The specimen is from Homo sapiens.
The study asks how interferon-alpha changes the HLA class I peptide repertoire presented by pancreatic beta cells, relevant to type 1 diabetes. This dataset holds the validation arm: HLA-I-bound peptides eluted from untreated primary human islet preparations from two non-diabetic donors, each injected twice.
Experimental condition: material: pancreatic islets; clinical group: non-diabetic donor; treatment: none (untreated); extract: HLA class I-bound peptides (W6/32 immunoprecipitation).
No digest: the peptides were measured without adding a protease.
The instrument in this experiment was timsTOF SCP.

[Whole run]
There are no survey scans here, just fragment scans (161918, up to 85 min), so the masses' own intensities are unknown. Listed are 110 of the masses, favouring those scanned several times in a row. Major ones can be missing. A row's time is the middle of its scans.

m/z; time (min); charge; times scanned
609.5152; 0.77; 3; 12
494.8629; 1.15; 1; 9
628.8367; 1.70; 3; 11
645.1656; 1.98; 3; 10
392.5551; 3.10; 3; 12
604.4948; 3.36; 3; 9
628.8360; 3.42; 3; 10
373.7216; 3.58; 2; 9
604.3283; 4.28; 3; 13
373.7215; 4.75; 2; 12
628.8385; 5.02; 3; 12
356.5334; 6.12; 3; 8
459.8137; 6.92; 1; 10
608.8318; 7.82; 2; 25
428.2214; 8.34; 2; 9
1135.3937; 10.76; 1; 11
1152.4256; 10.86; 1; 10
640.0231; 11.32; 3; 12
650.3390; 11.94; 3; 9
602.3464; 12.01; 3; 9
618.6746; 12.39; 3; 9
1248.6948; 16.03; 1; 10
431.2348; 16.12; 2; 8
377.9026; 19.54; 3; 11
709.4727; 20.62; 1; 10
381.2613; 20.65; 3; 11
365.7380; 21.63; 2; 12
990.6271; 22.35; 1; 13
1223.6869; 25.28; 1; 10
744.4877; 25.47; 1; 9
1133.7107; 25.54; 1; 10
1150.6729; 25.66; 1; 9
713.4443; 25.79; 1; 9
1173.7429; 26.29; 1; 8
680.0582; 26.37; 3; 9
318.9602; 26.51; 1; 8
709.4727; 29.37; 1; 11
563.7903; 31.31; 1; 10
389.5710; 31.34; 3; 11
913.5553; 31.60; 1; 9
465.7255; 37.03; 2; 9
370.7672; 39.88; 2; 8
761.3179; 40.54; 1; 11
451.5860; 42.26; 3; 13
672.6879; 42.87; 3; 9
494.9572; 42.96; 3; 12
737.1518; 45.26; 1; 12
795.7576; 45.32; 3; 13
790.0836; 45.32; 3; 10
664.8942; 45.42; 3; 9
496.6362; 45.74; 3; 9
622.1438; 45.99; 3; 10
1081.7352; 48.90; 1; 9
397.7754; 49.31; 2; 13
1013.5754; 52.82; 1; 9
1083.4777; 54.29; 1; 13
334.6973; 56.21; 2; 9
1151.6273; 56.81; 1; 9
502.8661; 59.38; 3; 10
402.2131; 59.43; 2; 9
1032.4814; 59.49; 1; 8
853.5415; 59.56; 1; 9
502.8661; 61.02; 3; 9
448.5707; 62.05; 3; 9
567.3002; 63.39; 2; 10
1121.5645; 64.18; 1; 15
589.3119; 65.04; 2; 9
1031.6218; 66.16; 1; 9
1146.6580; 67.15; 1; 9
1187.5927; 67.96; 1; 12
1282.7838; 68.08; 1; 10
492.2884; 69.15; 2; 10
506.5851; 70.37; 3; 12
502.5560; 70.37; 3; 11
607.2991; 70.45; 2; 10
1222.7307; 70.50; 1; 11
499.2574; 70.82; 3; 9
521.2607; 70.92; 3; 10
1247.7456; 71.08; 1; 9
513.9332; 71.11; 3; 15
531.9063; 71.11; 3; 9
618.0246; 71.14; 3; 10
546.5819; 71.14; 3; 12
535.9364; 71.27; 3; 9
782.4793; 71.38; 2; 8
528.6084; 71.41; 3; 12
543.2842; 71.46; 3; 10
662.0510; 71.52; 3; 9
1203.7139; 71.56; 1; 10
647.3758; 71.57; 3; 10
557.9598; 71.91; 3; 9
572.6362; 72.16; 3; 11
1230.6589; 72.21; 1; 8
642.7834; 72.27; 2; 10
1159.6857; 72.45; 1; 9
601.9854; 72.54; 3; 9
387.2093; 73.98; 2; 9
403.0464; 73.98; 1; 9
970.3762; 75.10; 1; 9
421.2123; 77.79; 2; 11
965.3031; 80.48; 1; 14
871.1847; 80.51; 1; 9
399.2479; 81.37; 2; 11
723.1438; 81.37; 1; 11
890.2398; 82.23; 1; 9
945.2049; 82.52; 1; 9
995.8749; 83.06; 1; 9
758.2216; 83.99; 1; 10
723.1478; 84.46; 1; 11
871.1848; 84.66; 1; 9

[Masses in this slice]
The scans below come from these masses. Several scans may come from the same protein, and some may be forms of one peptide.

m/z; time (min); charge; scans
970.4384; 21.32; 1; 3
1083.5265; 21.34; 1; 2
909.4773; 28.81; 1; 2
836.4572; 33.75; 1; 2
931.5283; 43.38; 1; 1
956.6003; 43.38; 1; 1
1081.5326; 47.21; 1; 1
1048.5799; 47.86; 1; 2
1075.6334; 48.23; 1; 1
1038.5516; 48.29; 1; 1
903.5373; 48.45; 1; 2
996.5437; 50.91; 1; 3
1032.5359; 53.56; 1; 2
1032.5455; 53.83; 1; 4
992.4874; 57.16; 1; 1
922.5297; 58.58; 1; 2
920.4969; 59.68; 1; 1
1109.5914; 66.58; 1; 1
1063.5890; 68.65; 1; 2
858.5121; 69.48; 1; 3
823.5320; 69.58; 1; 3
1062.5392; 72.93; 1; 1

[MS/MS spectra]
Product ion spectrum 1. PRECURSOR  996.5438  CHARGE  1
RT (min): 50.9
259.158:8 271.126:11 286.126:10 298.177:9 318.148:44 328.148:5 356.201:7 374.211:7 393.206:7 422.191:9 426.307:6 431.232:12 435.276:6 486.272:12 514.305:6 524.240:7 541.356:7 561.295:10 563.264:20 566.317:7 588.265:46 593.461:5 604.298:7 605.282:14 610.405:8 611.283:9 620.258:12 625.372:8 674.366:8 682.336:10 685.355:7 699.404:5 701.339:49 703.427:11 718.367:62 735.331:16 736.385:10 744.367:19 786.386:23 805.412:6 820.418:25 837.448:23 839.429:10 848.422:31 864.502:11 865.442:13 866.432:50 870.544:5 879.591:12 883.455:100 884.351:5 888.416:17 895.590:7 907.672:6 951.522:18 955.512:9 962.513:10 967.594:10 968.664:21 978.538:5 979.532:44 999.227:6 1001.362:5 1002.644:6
Fragment assignments: {"318.15": "internal PYG", "374.21": "b3+", "431.23": "b4+", "435.28": "y3+", "566.32": "y4+", "605.28": "internal PYGMR", "701.34": "b6-NH3+", "718.37": "b6+", "837.45": "a7+", "848.42": "b7-NH3+", "865.44": "b7+", "866.43": "y7-NH3+", "883.46": "y7+", "978.54": "precursor-H2O+", "979.53": "precursor-NH3+"}
Ranked matches:
- IPYGMRFI, probability 0.99
Protein: Ras GTPase-activating-like protein IQGAP1 (IQGAP1, P46940)

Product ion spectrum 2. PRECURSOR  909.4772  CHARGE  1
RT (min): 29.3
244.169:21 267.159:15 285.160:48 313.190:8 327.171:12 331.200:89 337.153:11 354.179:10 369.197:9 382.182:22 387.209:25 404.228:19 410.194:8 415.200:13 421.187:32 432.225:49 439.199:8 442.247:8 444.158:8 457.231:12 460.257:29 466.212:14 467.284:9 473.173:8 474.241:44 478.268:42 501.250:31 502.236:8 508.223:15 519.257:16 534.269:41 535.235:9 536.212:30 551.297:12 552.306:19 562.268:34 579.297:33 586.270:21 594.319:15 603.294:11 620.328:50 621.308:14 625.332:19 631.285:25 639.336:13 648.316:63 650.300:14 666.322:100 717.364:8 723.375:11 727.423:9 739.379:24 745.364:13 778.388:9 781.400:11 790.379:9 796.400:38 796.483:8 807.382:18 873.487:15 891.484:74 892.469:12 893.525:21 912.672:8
Fragment assignments: {"244.17": "y2+", "285.16": "b3+", "313.19": "y3-H2O+", "331.20": "y3+", "382.18": "internal FFS", "404.23": "a4+", "415.20": "b4-NH3+", "432.23": "b4+", "460.26": "y4-H2O+", "466.21": "internal GNFF", "478.27": "y4+", "551.30": "a5+", "562.27": "b5-NH3+", "579.30": "b5+", "625.33": "y5+", "648.32": "b6-H2O+", "666.32": "b6+", "739.38": "y6+", "745.36": "b7-H2O+", "778.39": "y7-H2O+", "796.40": "y7+", "891.48": "precursor-H2O+", "892.47": "precursor-NH3+"}
Ranked matches:
- LGNFFSPK, probability 0.90
Protein: Ras GTPase-activating-like protein IQGAP1 (IQGAP1, P46940)

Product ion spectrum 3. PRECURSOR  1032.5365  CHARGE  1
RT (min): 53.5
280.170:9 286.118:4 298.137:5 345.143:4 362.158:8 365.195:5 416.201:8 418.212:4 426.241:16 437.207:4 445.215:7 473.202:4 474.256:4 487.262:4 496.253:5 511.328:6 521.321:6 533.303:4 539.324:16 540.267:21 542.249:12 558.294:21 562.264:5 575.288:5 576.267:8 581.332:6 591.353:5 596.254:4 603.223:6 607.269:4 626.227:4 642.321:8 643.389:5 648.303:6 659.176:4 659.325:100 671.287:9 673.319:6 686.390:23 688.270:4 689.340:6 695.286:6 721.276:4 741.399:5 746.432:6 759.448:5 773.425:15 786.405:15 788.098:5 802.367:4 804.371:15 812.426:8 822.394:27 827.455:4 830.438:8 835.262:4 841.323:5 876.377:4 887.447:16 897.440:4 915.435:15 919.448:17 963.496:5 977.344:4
Fragment assignments: {"362.16": "y3+", "445.22": "internal PYPS", "542.25": "internal PSIDE", "558.29": "b5+", "562.26": "y5+", "659.33": "y6+", "673.32": "internal PYPSID", "786.41": "b7+", "804.37": "y7-H2O+", "822.39": "y7+", "887.45": "a8+", "897.44": "b8-H2O+", "915.44": "b8+", "919.45": "y8+"}
Ranked matches:
- IPYPSIDEV, probability 0.99
Protein: Rap1 GTPase-activating protein 2 (RAP1GAP2, Q684P5)

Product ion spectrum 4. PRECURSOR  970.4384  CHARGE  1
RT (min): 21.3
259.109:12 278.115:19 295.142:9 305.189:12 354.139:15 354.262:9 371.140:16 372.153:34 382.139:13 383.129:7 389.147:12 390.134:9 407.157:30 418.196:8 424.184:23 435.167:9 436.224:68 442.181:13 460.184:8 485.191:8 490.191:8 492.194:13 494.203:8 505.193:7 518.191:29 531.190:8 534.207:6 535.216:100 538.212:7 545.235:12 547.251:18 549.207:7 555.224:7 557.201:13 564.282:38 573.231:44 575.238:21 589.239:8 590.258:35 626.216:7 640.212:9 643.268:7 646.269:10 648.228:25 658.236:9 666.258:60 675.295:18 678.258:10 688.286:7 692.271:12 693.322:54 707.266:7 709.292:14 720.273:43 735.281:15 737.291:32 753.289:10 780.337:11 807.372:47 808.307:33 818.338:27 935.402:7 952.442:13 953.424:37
Fragment assignments: {"278.12": "b2+", "354.14": "internal NEQ-H2O", "371.14": "internal EQM-H2O", "372.15": "internal NEQ", "389.15": "internal EQM", "407.16": "b3+", "436.22": "y4+", "460.18": "internal EQMA", "518.19": "b4-NH3+", "535.22": "b4+", "547.25": "y5-NH3+", "564.28": "y5+", "666.26": "b5+", "693.32": "y6+", "709.29": "a6+", "720.27": "b6-NH3+", "737.29": "b6+", "807.37": "y7+"}
Ranked matches:
- YNEQMASK, probability 0.99
Protein: Thiol S-methyltransferase TMT1A (TMT1A, Q9H8H3)

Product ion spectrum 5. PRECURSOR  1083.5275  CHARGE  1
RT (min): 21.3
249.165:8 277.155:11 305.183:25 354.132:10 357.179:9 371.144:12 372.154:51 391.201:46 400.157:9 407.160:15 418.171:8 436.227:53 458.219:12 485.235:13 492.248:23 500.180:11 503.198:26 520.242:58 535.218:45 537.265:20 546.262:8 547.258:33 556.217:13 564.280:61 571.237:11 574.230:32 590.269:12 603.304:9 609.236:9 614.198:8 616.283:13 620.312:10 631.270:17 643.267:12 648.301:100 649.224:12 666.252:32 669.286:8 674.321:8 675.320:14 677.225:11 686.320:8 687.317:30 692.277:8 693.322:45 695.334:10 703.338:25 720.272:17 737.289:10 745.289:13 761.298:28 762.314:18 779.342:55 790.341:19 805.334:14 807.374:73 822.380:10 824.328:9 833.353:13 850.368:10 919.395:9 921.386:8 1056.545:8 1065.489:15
Compared with scan 4, the neutral mass is about 113.09 Da heavier. The peaks in common include that scan's y4+, y5+, y6+ and y7+. Shifted by that mass: that scan's b2+ to 391.20 (b3+ here), b3+ to 520.24 (b4+ here), b4+ to 648.30 (b5+ here), b5+ to 779.34 (b6+ here), b6+ to 850.37 (b7+ here).
Fragment assignments: {"249.17": "a2+", "277.16": "b2+", "305.18": "y3+", "372.15": "internal NEQ", "391.20": "b3+", "407.16": "internal YNE", "418.17": "internal QMAS", "436.23": "y4+", "492.25": "a4+", "503.20": "internal NEQM", "520.24": "b4+", "535.22": "internal YNEQ", "546.26": "y5-H2O+", "547.26": "y5-NH3+", "564.28": "y5+", "620.31": "a5+", "631.27": "b5-NH3+", "648.30": "b5+", "675.32": "y6-H2O+", "693.32": "y6+", "762.31": "b6-NH3+", "779.34": "b6+", "790.34": "y7-NH3+", "807.37": "y7+", "822.38": "a7+", "833.35": "b7-NH3+", "850.37": "b7+", "919.40": "b8-H2O+", "1065.49": "precursor-H2O+"}
Ranked matches:
- IYNEQMASK, probability 0.99
Protein: Thiol S-methyltransferase TMT1A (TMT1A, Q9H8H3)

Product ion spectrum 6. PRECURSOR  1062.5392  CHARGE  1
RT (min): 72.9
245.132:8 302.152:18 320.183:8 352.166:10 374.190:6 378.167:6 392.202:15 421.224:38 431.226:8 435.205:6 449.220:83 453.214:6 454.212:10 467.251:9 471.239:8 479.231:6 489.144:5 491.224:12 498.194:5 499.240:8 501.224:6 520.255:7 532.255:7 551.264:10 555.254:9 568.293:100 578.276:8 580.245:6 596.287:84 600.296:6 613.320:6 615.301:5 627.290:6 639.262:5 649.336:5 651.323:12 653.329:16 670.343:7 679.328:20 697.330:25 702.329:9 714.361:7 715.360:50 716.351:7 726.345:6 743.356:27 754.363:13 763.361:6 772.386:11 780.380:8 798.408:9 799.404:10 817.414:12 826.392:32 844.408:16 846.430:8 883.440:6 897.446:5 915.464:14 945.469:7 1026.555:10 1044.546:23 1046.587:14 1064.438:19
Fragment assignments: {"245.13": "b2+", "302.15": "internal PFG", "320.18": "y3+", "352.17": "internal FGF", "392.20": "b3+", "421.22": "a4+", "449.22": "b4+", "453.21": "internal GFFT", "467.25": "y4+", "499.24": "internal FGFF", "568.29": "a5+", "578.28": "b5-H2O+", "596.29": "b5+", "653.33": "y6-H2O+", "697.33": "internal PFGFFT", "715.36": "a6+", "716.35": "a6+ isotope", "743.36": "b6+", "826.39": "b7-H2O+", "844.41": "b7+", "897.45": "y8-H2O+", "915.46": "y8+", "945.47": "b8+"}
Ranked matches:
- FPFGFFTTV, probability 0.99
Protein: E3 ubiquitin-protein ligase RNF5 (RNF5, Q99942)

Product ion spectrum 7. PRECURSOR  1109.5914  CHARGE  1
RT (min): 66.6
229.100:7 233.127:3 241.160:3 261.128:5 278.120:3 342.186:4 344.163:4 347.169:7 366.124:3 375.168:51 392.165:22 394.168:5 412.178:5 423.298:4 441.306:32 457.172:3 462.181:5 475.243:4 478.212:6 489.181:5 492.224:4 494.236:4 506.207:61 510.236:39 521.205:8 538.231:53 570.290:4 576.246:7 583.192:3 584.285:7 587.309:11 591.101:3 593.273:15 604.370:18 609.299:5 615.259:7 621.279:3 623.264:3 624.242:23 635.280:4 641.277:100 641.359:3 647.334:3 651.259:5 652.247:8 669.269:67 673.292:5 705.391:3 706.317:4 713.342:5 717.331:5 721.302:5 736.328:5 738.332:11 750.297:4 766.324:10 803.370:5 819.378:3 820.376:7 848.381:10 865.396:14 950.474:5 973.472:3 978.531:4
Fragment assignments: {"229.10": "b2+", "375.17": "internal PYN", "392.17": "b3+", "423.30": "y4-H2O+", "441.31": "y4+", "478.21": "a4+", "489.18": "b4-NH3+", "506.21": "b4+", "538.23": "internal PYNY", "604.37": "y5+", "635.28": "internal PYNYP", "641.28": "a5+", "651.26": "b5-H2O+", "652.25": "b5-NH3+", "669.27": "b5+", "738.33": "a6+", "766.32": "b6+", "865.40": "b7+", "978.53": "y8+"}
Ranked matches:
- MPYNYPVLL, probability 0.99
Protein: Integrator complex subunit 6-like (INTS6L, Q5JSJ4) (or a close relative)

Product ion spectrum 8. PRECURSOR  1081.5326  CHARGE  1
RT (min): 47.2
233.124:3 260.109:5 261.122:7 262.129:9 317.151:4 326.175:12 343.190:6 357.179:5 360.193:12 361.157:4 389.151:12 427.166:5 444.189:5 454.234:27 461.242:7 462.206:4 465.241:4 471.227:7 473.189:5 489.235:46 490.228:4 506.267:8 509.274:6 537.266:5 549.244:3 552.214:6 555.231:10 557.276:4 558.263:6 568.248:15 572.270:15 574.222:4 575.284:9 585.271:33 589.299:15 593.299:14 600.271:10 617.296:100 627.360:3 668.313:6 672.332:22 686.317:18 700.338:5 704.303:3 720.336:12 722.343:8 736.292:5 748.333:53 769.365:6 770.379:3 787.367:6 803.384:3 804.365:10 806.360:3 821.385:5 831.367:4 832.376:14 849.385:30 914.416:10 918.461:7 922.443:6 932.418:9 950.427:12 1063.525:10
Fragment assignments: {"233.12": "a2+", "260.11": "internal QM", "261.12": "b2+", "326.18": "internal PVE", "357.18": "internal VEQ", "360.19": "b3+", "361.16": "internal QMT", "389.15": "internal EQM", "454.23": "internal PVEQ", "461.24": "a4+", "462.21": "internal QMTT", "465.24": "y4+", "471.23": "b4-H2O+", "489.24": "b4+", "575.28": "y5-H2O+", "585.27": "internal PVEQM", "589.30": "a5+", "593.30": "y5+", "600.27": "b5-NH3+", "617.30": "b5+", "686.32": "internal PVEQMT", "720.34": "a6+", "722.34": "y6+", "748.33": "b6+", "803.38": "y7-H2O+", "821.39": "a7+", "831.37": "b7-H2O+", "849.39": "b7+", "918.46": "y8+", "922.44": "a8+", "932.42": "b8-H2O+", "950.43": "b8+", "1063.53": "precursor-H2O+"}
Ranked matches:
- YPVEQMTTI, probability 0.99
Protein: E3 ubiquitin-protein ligase RNF144A (RNF144A, P50876)

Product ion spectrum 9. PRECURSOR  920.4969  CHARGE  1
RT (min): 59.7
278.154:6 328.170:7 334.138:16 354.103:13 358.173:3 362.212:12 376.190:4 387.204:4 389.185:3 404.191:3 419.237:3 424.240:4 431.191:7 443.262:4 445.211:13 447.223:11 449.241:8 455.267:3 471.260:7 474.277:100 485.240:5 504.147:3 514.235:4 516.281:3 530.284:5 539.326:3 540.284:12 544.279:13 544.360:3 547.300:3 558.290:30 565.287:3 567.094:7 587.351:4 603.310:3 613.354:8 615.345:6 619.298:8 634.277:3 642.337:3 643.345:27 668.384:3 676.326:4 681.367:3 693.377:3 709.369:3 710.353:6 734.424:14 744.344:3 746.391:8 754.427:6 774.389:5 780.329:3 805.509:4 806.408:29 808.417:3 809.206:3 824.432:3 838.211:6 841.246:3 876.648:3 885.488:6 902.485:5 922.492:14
Fragment assignments: {"278.15": "y2+", "328.17": "internal PVM", "334.14": "b3+", "376.19": "internal DFL", "447.22": "b4+", "474.28": "y4+", "516.28": "a5+", "544.28": "b5+", "587.35": "y5+", "615.35": "a6+", "643.35": "b6+", "734.42": "y6+", "746.39": "a7+", "774.39": "b7+", "902.49": "precursor-H2O+"}
Ranked matches:
- ADFLPVMK, probability 0.99
Protein: Mediator of RNA polymerase II transcription subunit 23 (MED23, Q9ULK4)

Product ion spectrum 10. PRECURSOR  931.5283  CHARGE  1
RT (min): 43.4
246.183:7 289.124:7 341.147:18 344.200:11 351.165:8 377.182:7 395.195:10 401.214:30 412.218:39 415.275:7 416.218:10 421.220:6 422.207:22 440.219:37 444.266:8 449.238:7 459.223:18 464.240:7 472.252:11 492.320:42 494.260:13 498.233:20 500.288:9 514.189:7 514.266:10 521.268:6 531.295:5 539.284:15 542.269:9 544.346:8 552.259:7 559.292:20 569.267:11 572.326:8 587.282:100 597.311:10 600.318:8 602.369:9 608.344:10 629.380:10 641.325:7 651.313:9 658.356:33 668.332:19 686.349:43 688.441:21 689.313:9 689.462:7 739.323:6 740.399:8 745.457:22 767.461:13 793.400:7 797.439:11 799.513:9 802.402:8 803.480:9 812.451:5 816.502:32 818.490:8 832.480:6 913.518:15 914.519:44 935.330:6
Fragment assignments: {"246.18": "y2+", "341.15": "b4+", "344.20": "internal PVF", "401.21": "internal GPVF", "412.22": "a5+", "422.21": "b5-H2O+", "440.22": "b5+", "492.32": "y4+", "559.29": "a6+", "569.27": "b6-H2O+", "587.28": "b6+", "658.36": "a7+", "668.33": "b7-H2O+", "686.35": "b7+", "688.44": "y6+", "745.46": "y7+", "797.44": "b8-NH3+", "816.50": "y8+", "913.52": "precursor-H2O+", "914.52": "precursor-NH3+"}
Ranked matches:
- DAGPVFVKV, probability 0.99
Protein: Fructosamine-3-kinase (FN3K, Q9H479)

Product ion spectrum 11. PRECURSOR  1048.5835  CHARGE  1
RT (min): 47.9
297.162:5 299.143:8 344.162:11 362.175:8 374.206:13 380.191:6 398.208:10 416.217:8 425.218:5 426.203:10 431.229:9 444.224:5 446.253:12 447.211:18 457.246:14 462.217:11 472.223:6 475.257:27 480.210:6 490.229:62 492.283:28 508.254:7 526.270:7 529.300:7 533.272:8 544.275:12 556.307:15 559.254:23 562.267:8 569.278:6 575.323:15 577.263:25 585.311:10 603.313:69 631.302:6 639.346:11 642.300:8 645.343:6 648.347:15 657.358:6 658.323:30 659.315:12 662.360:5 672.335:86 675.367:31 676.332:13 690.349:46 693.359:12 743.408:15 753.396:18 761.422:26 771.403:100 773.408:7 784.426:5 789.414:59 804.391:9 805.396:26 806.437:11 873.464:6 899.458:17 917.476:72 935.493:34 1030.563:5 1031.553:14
Fragment assignments: {"344.16": "internal PYT-H2O", "362.18": "internal PYT", "374.21": "b3+", "416.22": "internal TQSV", "446.25": "y4+", "457.25": "b4-H2O+", "475.26": "b4+", "480.21": "internal YTQS", "490.23": "internal PYTQ", "556.31": "y5-H2O+", "575.32": "a5+", "577.26": "internal PYTQS", "585.31": "b5-H2O+", "603.31": "b5+", "657.36": "y6-H2O+", "662.36": "a6+", "672.34": "b6-H2O+", "675.37": "y6+", "676.33": "internal PYTQSV", "690.35": "b6+", "761.42": "a7+", "771.40": "b7-H2O+", "789.41": "b7+", "899.46": "b8-H2O+", "917.48": "b8+", "935.49": "y8+", "1030.56": "precursor-H2O+", "1031.55": "precursor-NH3+"}
Ranked matches:
- LPYTQSVQI, probability 0.99
Protein: A-kinase anchor protein 1, mitochondrial (AKAP1, Q92667)

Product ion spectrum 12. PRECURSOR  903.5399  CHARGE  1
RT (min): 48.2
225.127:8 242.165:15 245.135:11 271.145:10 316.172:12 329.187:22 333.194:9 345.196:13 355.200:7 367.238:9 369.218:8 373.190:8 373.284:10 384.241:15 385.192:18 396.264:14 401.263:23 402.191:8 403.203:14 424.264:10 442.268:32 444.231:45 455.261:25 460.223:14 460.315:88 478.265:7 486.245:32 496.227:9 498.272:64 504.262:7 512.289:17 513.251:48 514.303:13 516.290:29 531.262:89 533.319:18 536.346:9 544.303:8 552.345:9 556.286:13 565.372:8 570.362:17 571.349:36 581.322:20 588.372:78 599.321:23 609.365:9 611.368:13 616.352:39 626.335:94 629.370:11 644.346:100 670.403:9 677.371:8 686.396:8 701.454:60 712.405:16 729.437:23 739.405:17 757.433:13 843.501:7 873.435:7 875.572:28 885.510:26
Fragment assignments: {"245.14": "internal ML", "316.17": "b3+", "329.19": "internal LQS", "373.19": "internal MLQ", "373.28": "y3+", "442.27": "internal LQSL", "444.23": "b4+", "460.22": "internal MLQS", "460.32": "y4+", "513.25": "b5-H2O+", "531.26": "b5+", "570.36": "y5-H2O+", "571.35": "y5-NH3+", "588.37": "y5+", "616.35": "a6+", "626.34": "b6-H2O+", "644.35": "b6+", "701.45": "y6+", "729.44": "a7+", "757.43": "b7+", "885.51": "precursor-H2O+"}
Ranked matches:
- AMLQSLLK, probability 0.99
Protein: Unconventional myosin-VI (MYO6, Q9UM54)

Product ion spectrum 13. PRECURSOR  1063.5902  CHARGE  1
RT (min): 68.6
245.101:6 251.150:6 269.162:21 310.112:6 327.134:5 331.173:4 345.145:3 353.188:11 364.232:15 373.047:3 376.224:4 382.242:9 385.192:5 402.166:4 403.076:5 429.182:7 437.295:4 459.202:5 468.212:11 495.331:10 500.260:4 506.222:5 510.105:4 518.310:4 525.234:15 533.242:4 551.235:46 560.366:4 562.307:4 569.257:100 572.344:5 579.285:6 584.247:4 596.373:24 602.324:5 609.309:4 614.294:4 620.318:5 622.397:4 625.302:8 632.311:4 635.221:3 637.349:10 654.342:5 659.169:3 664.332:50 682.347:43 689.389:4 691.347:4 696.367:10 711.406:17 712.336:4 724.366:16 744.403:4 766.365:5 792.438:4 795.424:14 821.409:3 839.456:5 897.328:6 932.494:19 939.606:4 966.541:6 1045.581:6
Fragment assignments: {"251.15": "y2-H2O+", "269.16": "y2+", "327.13": "internal QDT-H2O", "345.15": "internal QDT", "353.19": "b3+", "364.23": "y3-H2O+", "382.24": "y3+", "468.21": "b4+", "495.33": "y4+", "551.24": "b5-H2O+", "569.26": "b5+", "596.37": "y5+", "654.34": "a6+", "664.33": "b6-H2O+", "682.35": "b6+", "711.41": "y6+", "795.42": "b7+", "839.46": "y7+", "932.49": "b8+", "1045.58": "precursor-H2O+"}
Ranked matches:
- [-17.0265]-QLQDTLIHL, probability 0.99
Protein: mRNA-decapping enzyme 1A (DCP1A, Q9NPI6)

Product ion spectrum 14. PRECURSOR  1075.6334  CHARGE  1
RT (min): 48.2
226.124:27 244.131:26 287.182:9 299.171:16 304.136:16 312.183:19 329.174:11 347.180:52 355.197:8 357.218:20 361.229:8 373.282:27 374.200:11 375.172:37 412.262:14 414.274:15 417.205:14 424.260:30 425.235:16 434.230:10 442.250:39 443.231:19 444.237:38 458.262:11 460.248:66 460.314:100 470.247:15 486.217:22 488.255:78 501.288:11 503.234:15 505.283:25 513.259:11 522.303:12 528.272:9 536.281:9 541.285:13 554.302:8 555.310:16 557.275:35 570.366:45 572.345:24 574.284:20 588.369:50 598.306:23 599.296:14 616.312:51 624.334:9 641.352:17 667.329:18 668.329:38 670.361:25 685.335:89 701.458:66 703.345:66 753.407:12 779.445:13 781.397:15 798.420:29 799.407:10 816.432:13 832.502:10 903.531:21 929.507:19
Relative to scan 12, this peptide measures about 172.09 Da heavier. Recurring here: scan 12's y3+, y4+, y5+ and y6+. Moved by the same mass: that scan's b3+ to 488.26 (b5+ here), b4+ to 616.31 (b6+ here), b5+ to 703.35 (b7+ here), b6+ to 816.43 (b8+ here), b7+ to 929.51 (b9+ here).
Fragment assignments: {"244.13": "b3+", "304.14": "internal TAM", "347.18": "a4+", "373.28": "y3+", "375.17": "b4+", "460.31": "y4+", "470.25": "b5-H2O+", "488.26": "b5+", "570.37": "y5-H2O+", "588.37": "y5+", "598.31": "b6-H2O+", "599.30": "b6-NH3+", "616.31": "b6+", "685.34": "b7-H2O+", "701.46": "y6+", "703.35": "b7+", "798.42": "b8-H2O+", "799.41": "b8-NH3+", "816.43": "b8+", "832.50": "y7+", "903.53": "y8+", "929.51": "b9+"}
Ranked matches:
- ATAMLQSLLK, probability 0.99
Protein: Unconventional myosin-VI (MYO6, Q9UM54)

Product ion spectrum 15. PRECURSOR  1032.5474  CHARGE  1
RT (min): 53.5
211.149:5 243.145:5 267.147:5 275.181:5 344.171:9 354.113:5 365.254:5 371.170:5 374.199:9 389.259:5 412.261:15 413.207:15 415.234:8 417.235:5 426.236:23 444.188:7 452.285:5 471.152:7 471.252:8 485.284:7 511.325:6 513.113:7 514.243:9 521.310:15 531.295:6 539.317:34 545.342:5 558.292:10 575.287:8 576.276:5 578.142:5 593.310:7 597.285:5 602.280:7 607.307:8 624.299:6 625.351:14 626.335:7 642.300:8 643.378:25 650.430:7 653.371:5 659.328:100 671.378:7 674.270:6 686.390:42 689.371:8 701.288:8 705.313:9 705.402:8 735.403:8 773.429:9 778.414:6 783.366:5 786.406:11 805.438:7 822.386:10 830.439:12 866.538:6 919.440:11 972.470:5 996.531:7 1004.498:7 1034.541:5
Same precursor as scan 3 and at about the same time. Recurring here: scan 3's b5+, b7+, y6+, y7+ and y8+.
Fragment assignments: {"211.15": "b2+", "374.20": "b3+", "413.21": "internal PSID", "471.25": "b4+", "558.29": "b5+", "643.38": "a6+", "653.37": "b6-H2O+", "659.33": "y6+", "671.38": "b6+", "786.41": "b7+", "822.39": "y7+", "919.44": "y8+"}
Ranked matches:
- IPYPSIDEV, probability 0.90
Protein: Rap1 GTPase-activating protein 2 (RAP1GAP2, Q684P5)
Apparently also in the isolation window: PEAKIFSGPS (1+, m/z 1032.54): b4+ 426.24, b5+ 539.32, y6+ 607.31, b6+ 686.39, y7+ 735.40, b7+ 773.43, b8+ 830.44

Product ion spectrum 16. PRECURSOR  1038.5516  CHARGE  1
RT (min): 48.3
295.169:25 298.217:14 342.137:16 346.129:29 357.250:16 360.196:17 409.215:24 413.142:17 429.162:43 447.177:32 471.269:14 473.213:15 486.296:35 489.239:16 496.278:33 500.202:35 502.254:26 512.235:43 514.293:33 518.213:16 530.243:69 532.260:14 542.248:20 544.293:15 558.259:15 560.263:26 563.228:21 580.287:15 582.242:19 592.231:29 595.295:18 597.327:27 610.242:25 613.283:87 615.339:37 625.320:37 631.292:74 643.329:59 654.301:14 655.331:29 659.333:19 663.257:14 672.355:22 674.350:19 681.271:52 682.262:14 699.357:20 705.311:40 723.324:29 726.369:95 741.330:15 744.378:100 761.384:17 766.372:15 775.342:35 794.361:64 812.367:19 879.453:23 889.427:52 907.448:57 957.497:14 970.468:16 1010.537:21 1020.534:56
Fragment assignments: {"295.17": "y2+", "298.22": "b3+", "346.13": "internal SEE", "447.18": "internal SEET", "486.30": "a5+", "496.28": "b5-H2O+", "514.29": "b5+", "615.34": "a6+", "625.32": "b6-H2O+", "643.33": "b6+", "654.30": "y5+", "723.32": "y6-H2O+", "726.37": "b7-H2O+", "741.33": "y6+", "744.38": "b7+", "794.36": "y7-H2O+", "812.37": "y7+", "879.45": "a8+", "889.43": "b8-H2O+", "907.45": "b8+", "1020.53": "precursor-H2O+"}
Ranked matches:
- ILASEETYL, probability 0.99
Protein: Breakpoint cluster region protein (BCR, P11274)

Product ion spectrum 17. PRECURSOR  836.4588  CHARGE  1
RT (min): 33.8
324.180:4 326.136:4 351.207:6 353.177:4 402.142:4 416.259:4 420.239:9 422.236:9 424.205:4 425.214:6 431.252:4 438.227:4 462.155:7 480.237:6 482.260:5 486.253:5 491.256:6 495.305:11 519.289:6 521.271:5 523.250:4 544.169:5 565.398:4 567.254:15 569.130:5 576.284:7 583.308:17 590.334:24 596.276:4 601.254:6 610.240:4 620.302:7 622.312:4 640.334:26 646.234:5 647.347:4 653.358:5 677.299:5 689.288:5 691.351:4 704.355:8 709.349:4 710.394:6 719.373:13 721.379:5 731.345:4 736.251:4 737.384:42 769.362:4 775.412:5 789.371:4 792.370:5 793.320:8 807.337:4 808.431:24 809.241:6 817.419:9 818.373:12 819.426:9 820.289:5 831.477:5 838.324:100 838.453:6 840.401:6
Fragment assignments: {"351.21": "b4+", "486.25": "y5+", "491.26": "internal PGPPAA", "519.29": "b6+", "583.31": "y6+", "590.33": "b7+", "622.31": "y7-H2O+", "640.33": "y7+", "719.37": "b8+", "737.38": "y8+", "819.43": "precursor-NH3+"}
Ranked matches:
- VPGPPAAEV, probability 0.98
Protein: Zinc finger and BTB domain-containing protein 38 (ZBTB38, Q8NAP3)

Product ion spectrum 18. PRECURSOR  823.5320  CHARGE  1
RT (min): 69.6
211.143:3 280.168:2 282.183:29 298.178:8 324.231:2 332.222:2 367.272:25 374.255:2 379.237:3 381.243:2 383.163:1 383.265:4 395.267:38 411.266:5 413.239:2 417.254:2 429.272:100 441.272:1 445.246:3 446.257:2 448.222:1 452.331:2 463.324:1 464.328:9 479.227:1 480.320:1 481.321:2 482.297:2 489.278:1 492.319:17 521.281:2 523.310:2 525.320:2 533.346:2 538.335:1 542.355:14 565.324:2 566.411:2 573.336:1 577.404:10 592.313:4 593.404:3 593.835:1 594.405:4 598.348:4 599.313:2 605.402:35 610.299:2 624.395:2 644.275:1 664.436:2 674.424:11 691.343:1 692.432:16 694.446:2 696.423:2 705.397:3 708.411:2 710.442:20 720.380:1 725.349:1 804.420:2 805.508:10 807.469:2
Fragment assignments: {"211.14": "b2+", "280.17": "internal PIS-H2O", "282.18": "b3+", "298.18": "internal PIS", "324.23": "internal LPI", "332.22": "y3+", "367.27": "a4+", "379.24": "internal PALP", "395.27": "b4+", "411.27": "y4-H2O+", "429.27": "y4+", "464.33": "a5+", "492.32": "b5+", "542.36": "y5+", "577.40": "a6+", "605.40": "b6+", "664.44": "a7+", "674.42": "b7-H2O+", "692.43": "b7+", "710.44": "y7+", "805.51": "precursor-H2O+"}
Ranked matches:
- LPALPISI, probability 0.98
Protein: Presenilin-1 (PSEN1, P49768) (or a close relative)

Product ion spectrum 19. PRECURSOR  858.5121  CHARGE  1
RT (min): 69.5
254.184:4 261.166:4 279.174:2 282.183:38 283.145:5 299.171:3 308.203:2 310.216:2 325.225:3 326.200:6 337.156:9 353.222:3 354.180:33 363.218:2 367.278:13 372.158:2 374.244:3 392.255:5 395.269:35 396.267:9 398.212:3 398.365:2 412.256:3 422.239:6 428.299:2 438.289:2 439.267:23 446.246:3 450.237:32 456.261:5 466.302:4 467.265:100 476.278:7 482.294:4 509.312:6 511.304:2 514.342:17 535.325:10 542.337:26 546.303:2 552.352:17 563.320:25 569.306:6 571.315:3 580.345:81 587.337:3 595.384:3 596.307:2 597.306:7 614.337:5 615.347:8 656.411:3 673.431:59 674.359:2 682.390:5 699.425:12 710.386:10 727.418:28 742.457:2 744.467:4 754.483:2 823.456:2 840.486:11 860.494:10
Fragment assignments: {"261.17": "y2-H2O+", "279.17": "y2+", "282.18": "internal PAI", "283.15": "b3+", "337.16": "b4-NH3+", "353.22": "internal APAI", "354.18": "b4+", "374.24": "y3-H2O+", "392.26": "y3+", "395.27": "internal PAII", "396.27": "internal PAII isotope", "439.27": "a5+", "450.24": "b5-NH3+", "467.27": "b5+", "542.34": "internal PAIIF", "552.35": "a6+", "563.32": "b6-NH3+", "580.35": "b6+", "673.43": "y6+", "699.43": "a7+", "710.39": "b7-NH3+", "727.42": "b7+", "744.47": "y7+", "840.49": "precursor-H2O+"}
Ranked matches:
- NAPAIIFI, probability 0.99
Protein: Transitional endoplasmic reticulum ATPase (VCP, P55072) (or a close relative)

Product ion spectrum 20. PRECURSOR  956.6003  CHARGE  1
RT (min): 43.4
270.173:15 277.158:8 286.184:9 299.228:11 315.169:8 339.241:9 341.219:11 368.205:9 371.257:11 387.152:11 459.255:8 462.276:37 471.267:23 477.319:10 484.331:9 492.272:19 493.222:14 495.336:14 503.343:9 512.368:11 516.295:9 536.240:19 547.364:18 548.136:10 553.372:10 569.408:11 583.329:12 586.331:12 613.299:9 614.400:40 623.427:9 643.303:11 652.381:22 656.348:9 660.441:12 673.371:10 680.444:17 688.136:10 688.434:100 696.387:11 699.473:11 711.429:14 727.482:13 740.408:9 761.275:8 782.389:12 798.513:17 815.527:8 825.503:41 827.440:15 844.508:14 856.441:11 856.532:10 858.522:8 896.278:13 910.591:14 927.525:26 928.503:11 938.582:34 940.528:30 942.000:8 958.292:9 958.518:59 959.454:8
Fragment assignments: {"277.16": "b2+", "462.28": "b4+", "477.32": "y4-H2O+", "495.34": "y4+", "623.43": "y5+", "660.44": "a6+", "680.44": "y6+", "688.43": "b6+", "825.50": "b7+", "938.58": "precursor-H2O+"}
Ranked matches:
- LYGKIIHL, probability 0.99
Protein: Chromosome transmission fidelity protein 8 homolog (CHTF8, P0CG13)

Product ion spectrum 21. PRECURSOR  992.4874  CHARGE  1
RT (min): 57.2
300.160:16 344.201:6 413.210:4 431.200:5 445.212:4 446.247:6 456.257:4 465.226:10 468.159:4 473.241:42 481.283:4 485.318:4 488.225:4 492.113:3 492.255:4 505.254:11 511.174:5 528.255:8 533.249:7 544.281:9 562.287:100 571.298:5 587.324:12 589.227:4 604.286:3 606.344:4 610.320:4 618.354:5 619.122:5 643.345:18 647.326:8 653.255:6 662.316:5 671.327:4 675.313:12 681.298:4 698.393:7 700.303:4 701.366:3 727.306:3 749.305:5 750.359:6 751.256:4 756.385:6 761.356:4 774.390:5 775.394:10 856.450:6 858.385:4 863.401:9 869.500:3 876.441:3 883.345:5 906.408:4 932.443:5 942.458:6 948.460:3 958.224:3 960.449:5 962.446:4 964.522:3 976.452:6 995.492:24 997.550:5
Fragment assignments: {"300.16": "b3+", "344.20": "internal PFV", "431.20": "b4+", "465.23": "y4+", "473.24": "internal PFVE", "528.26": "b5+", "544.28": "y5-H2O+", "562.29": "y5+", "647.33": "a6+", "675.31": "b6+", "750.36": "y7+", "756.39": "b7-H2O+", "774.39": "b7+"}
Ranked matches:
- IEGMPFVEA, probability 0.95
Protein: CTP synthase 2 (CTPS2, Q9NRF8)

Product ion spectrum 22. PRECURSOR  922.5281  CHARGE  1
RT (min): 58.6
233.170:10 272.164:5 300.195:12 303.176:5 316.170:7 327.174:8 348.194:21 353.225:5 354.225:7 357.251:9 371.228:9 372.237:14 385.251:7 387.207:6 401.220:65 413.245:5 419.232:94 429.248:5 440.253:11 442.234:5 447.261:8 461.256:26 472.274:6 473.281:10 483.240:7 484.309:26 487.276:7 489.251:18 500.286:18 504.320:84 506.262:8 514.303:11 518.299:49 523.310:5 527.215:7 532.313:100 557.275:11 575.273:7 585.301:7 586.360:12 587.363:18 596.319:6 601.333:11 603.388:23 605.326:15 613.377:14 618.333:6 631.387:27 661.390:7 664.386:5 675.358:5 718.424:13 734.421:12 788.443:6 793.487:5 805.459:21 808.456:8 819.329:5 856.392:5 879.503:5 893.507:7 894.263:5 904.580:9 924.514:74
Fragment assignments: {"233.17": "a2+", "272.16": "internal LSA", "300.20": "internal IVS", "348.19": "b3+", "371.23": "internal SAIV", "385.25": "internal LSAI", "401.22": "b4-H2O+", "419.23": "b4+", "504.32": "y5+", "514.30": "b5-H2O+", "532.31": "b5+", "603.39": "a6+", "613.38": "b6-H2O+", "631.39": "b6+", "718.42": "b7+", "805.46": "b8+"}
Ranked matches:
- FLSAIVSSV, probability 0.98
Protein: Ras GTPase-activating-like protein IQGAP1 (IQGAP1, P46940)

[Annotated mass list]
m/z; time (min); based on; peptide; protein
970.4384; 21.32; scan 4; YNEQMASK; TMT1A
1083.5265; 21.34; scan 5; IYNEQMASK; TMT1A
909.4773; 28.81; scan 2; LGNFFSPK; IQGAP1
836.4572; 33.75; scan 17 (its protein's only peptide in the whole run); VPGPPAAEV; ZBTB38 (rests on one peptide)
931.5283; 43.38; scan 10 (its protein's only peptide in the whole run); DAGPVFVKV; FN3K (rests on one peptide)
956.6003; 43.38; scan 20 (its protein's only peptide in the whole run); LYGKIIHL; CHTF8 (rests on one peptide)
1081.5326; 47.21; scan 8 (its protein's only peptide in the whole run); YPVEQMTTI; RNF144A (rests on one peptide)
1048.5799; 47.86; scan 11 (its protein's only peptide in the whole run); LPYTQSVQI; AKAP1 (rests on one peptide)
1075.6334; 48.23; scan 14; ATAMLQSLLK; MYO6
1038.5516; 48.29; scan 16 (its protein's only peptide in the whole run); ILASEETYL; BCR (rests on one peptide)
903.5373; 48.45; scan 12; AMLQSLLK; MYO6
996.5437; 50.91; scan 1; IPYGMRFI; IQGAP1
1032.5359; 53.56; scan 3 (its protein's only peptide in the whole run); IPYPSIDEV; RAP1GAP2 (rests on one peptide)
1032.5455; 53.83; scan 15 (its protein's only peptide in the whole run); IPYPSIDEV; RAP1GAP2 (rests on one peptide)
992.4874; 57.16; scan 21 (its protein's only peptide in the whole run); IEGMPFVEA; CTPS2 (rests on one peptide)
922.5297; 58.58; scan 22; FLSAIVSSV; IQGAP1
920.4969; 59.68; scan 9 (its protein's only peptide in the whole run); ADFLPVMK; MED23 (rests on one peptide)
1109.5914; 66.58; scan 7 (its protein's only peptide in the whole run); MPYNYPVLL; INTS6L (or a close relative) (rests on one peptide)
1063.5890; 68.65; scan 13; [-17.0265]-QLQDTLIHL; DCP1A
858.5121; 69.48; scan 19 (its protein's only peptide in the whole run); NAPAIIFI; VCP (or a close relative) (rests on one peptide)
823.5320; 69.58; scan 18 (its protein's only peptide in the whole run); LPALPISI; PSEN1 (or a close relative) (rests on one peptide)
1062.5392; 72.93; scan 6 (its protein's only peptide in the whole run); FPFGFFTTV; RNF5 (rests on one peptide)

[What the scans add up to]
- Scans 1, 2 and 22: 3 peptides of Ras GTPase-activating-like protein IQGAP1 (IQGAP1, P46940). These scans cover residues 81-88, 1145-1153 and 1156-1163 of its 1657 residues.
- Scans 4 and 5: 2 peptides of Thiol S-methyltransferase TMT1A (TMT1A, Q9H8H3). These scans cover residues 46-54 of its 244 residues.
- Scans 12 and 14: 2 peptides of Unconventional myosin-VI (MYO6, Q9UM54). These scans cover residues 1285-1294 of its 1294 residues.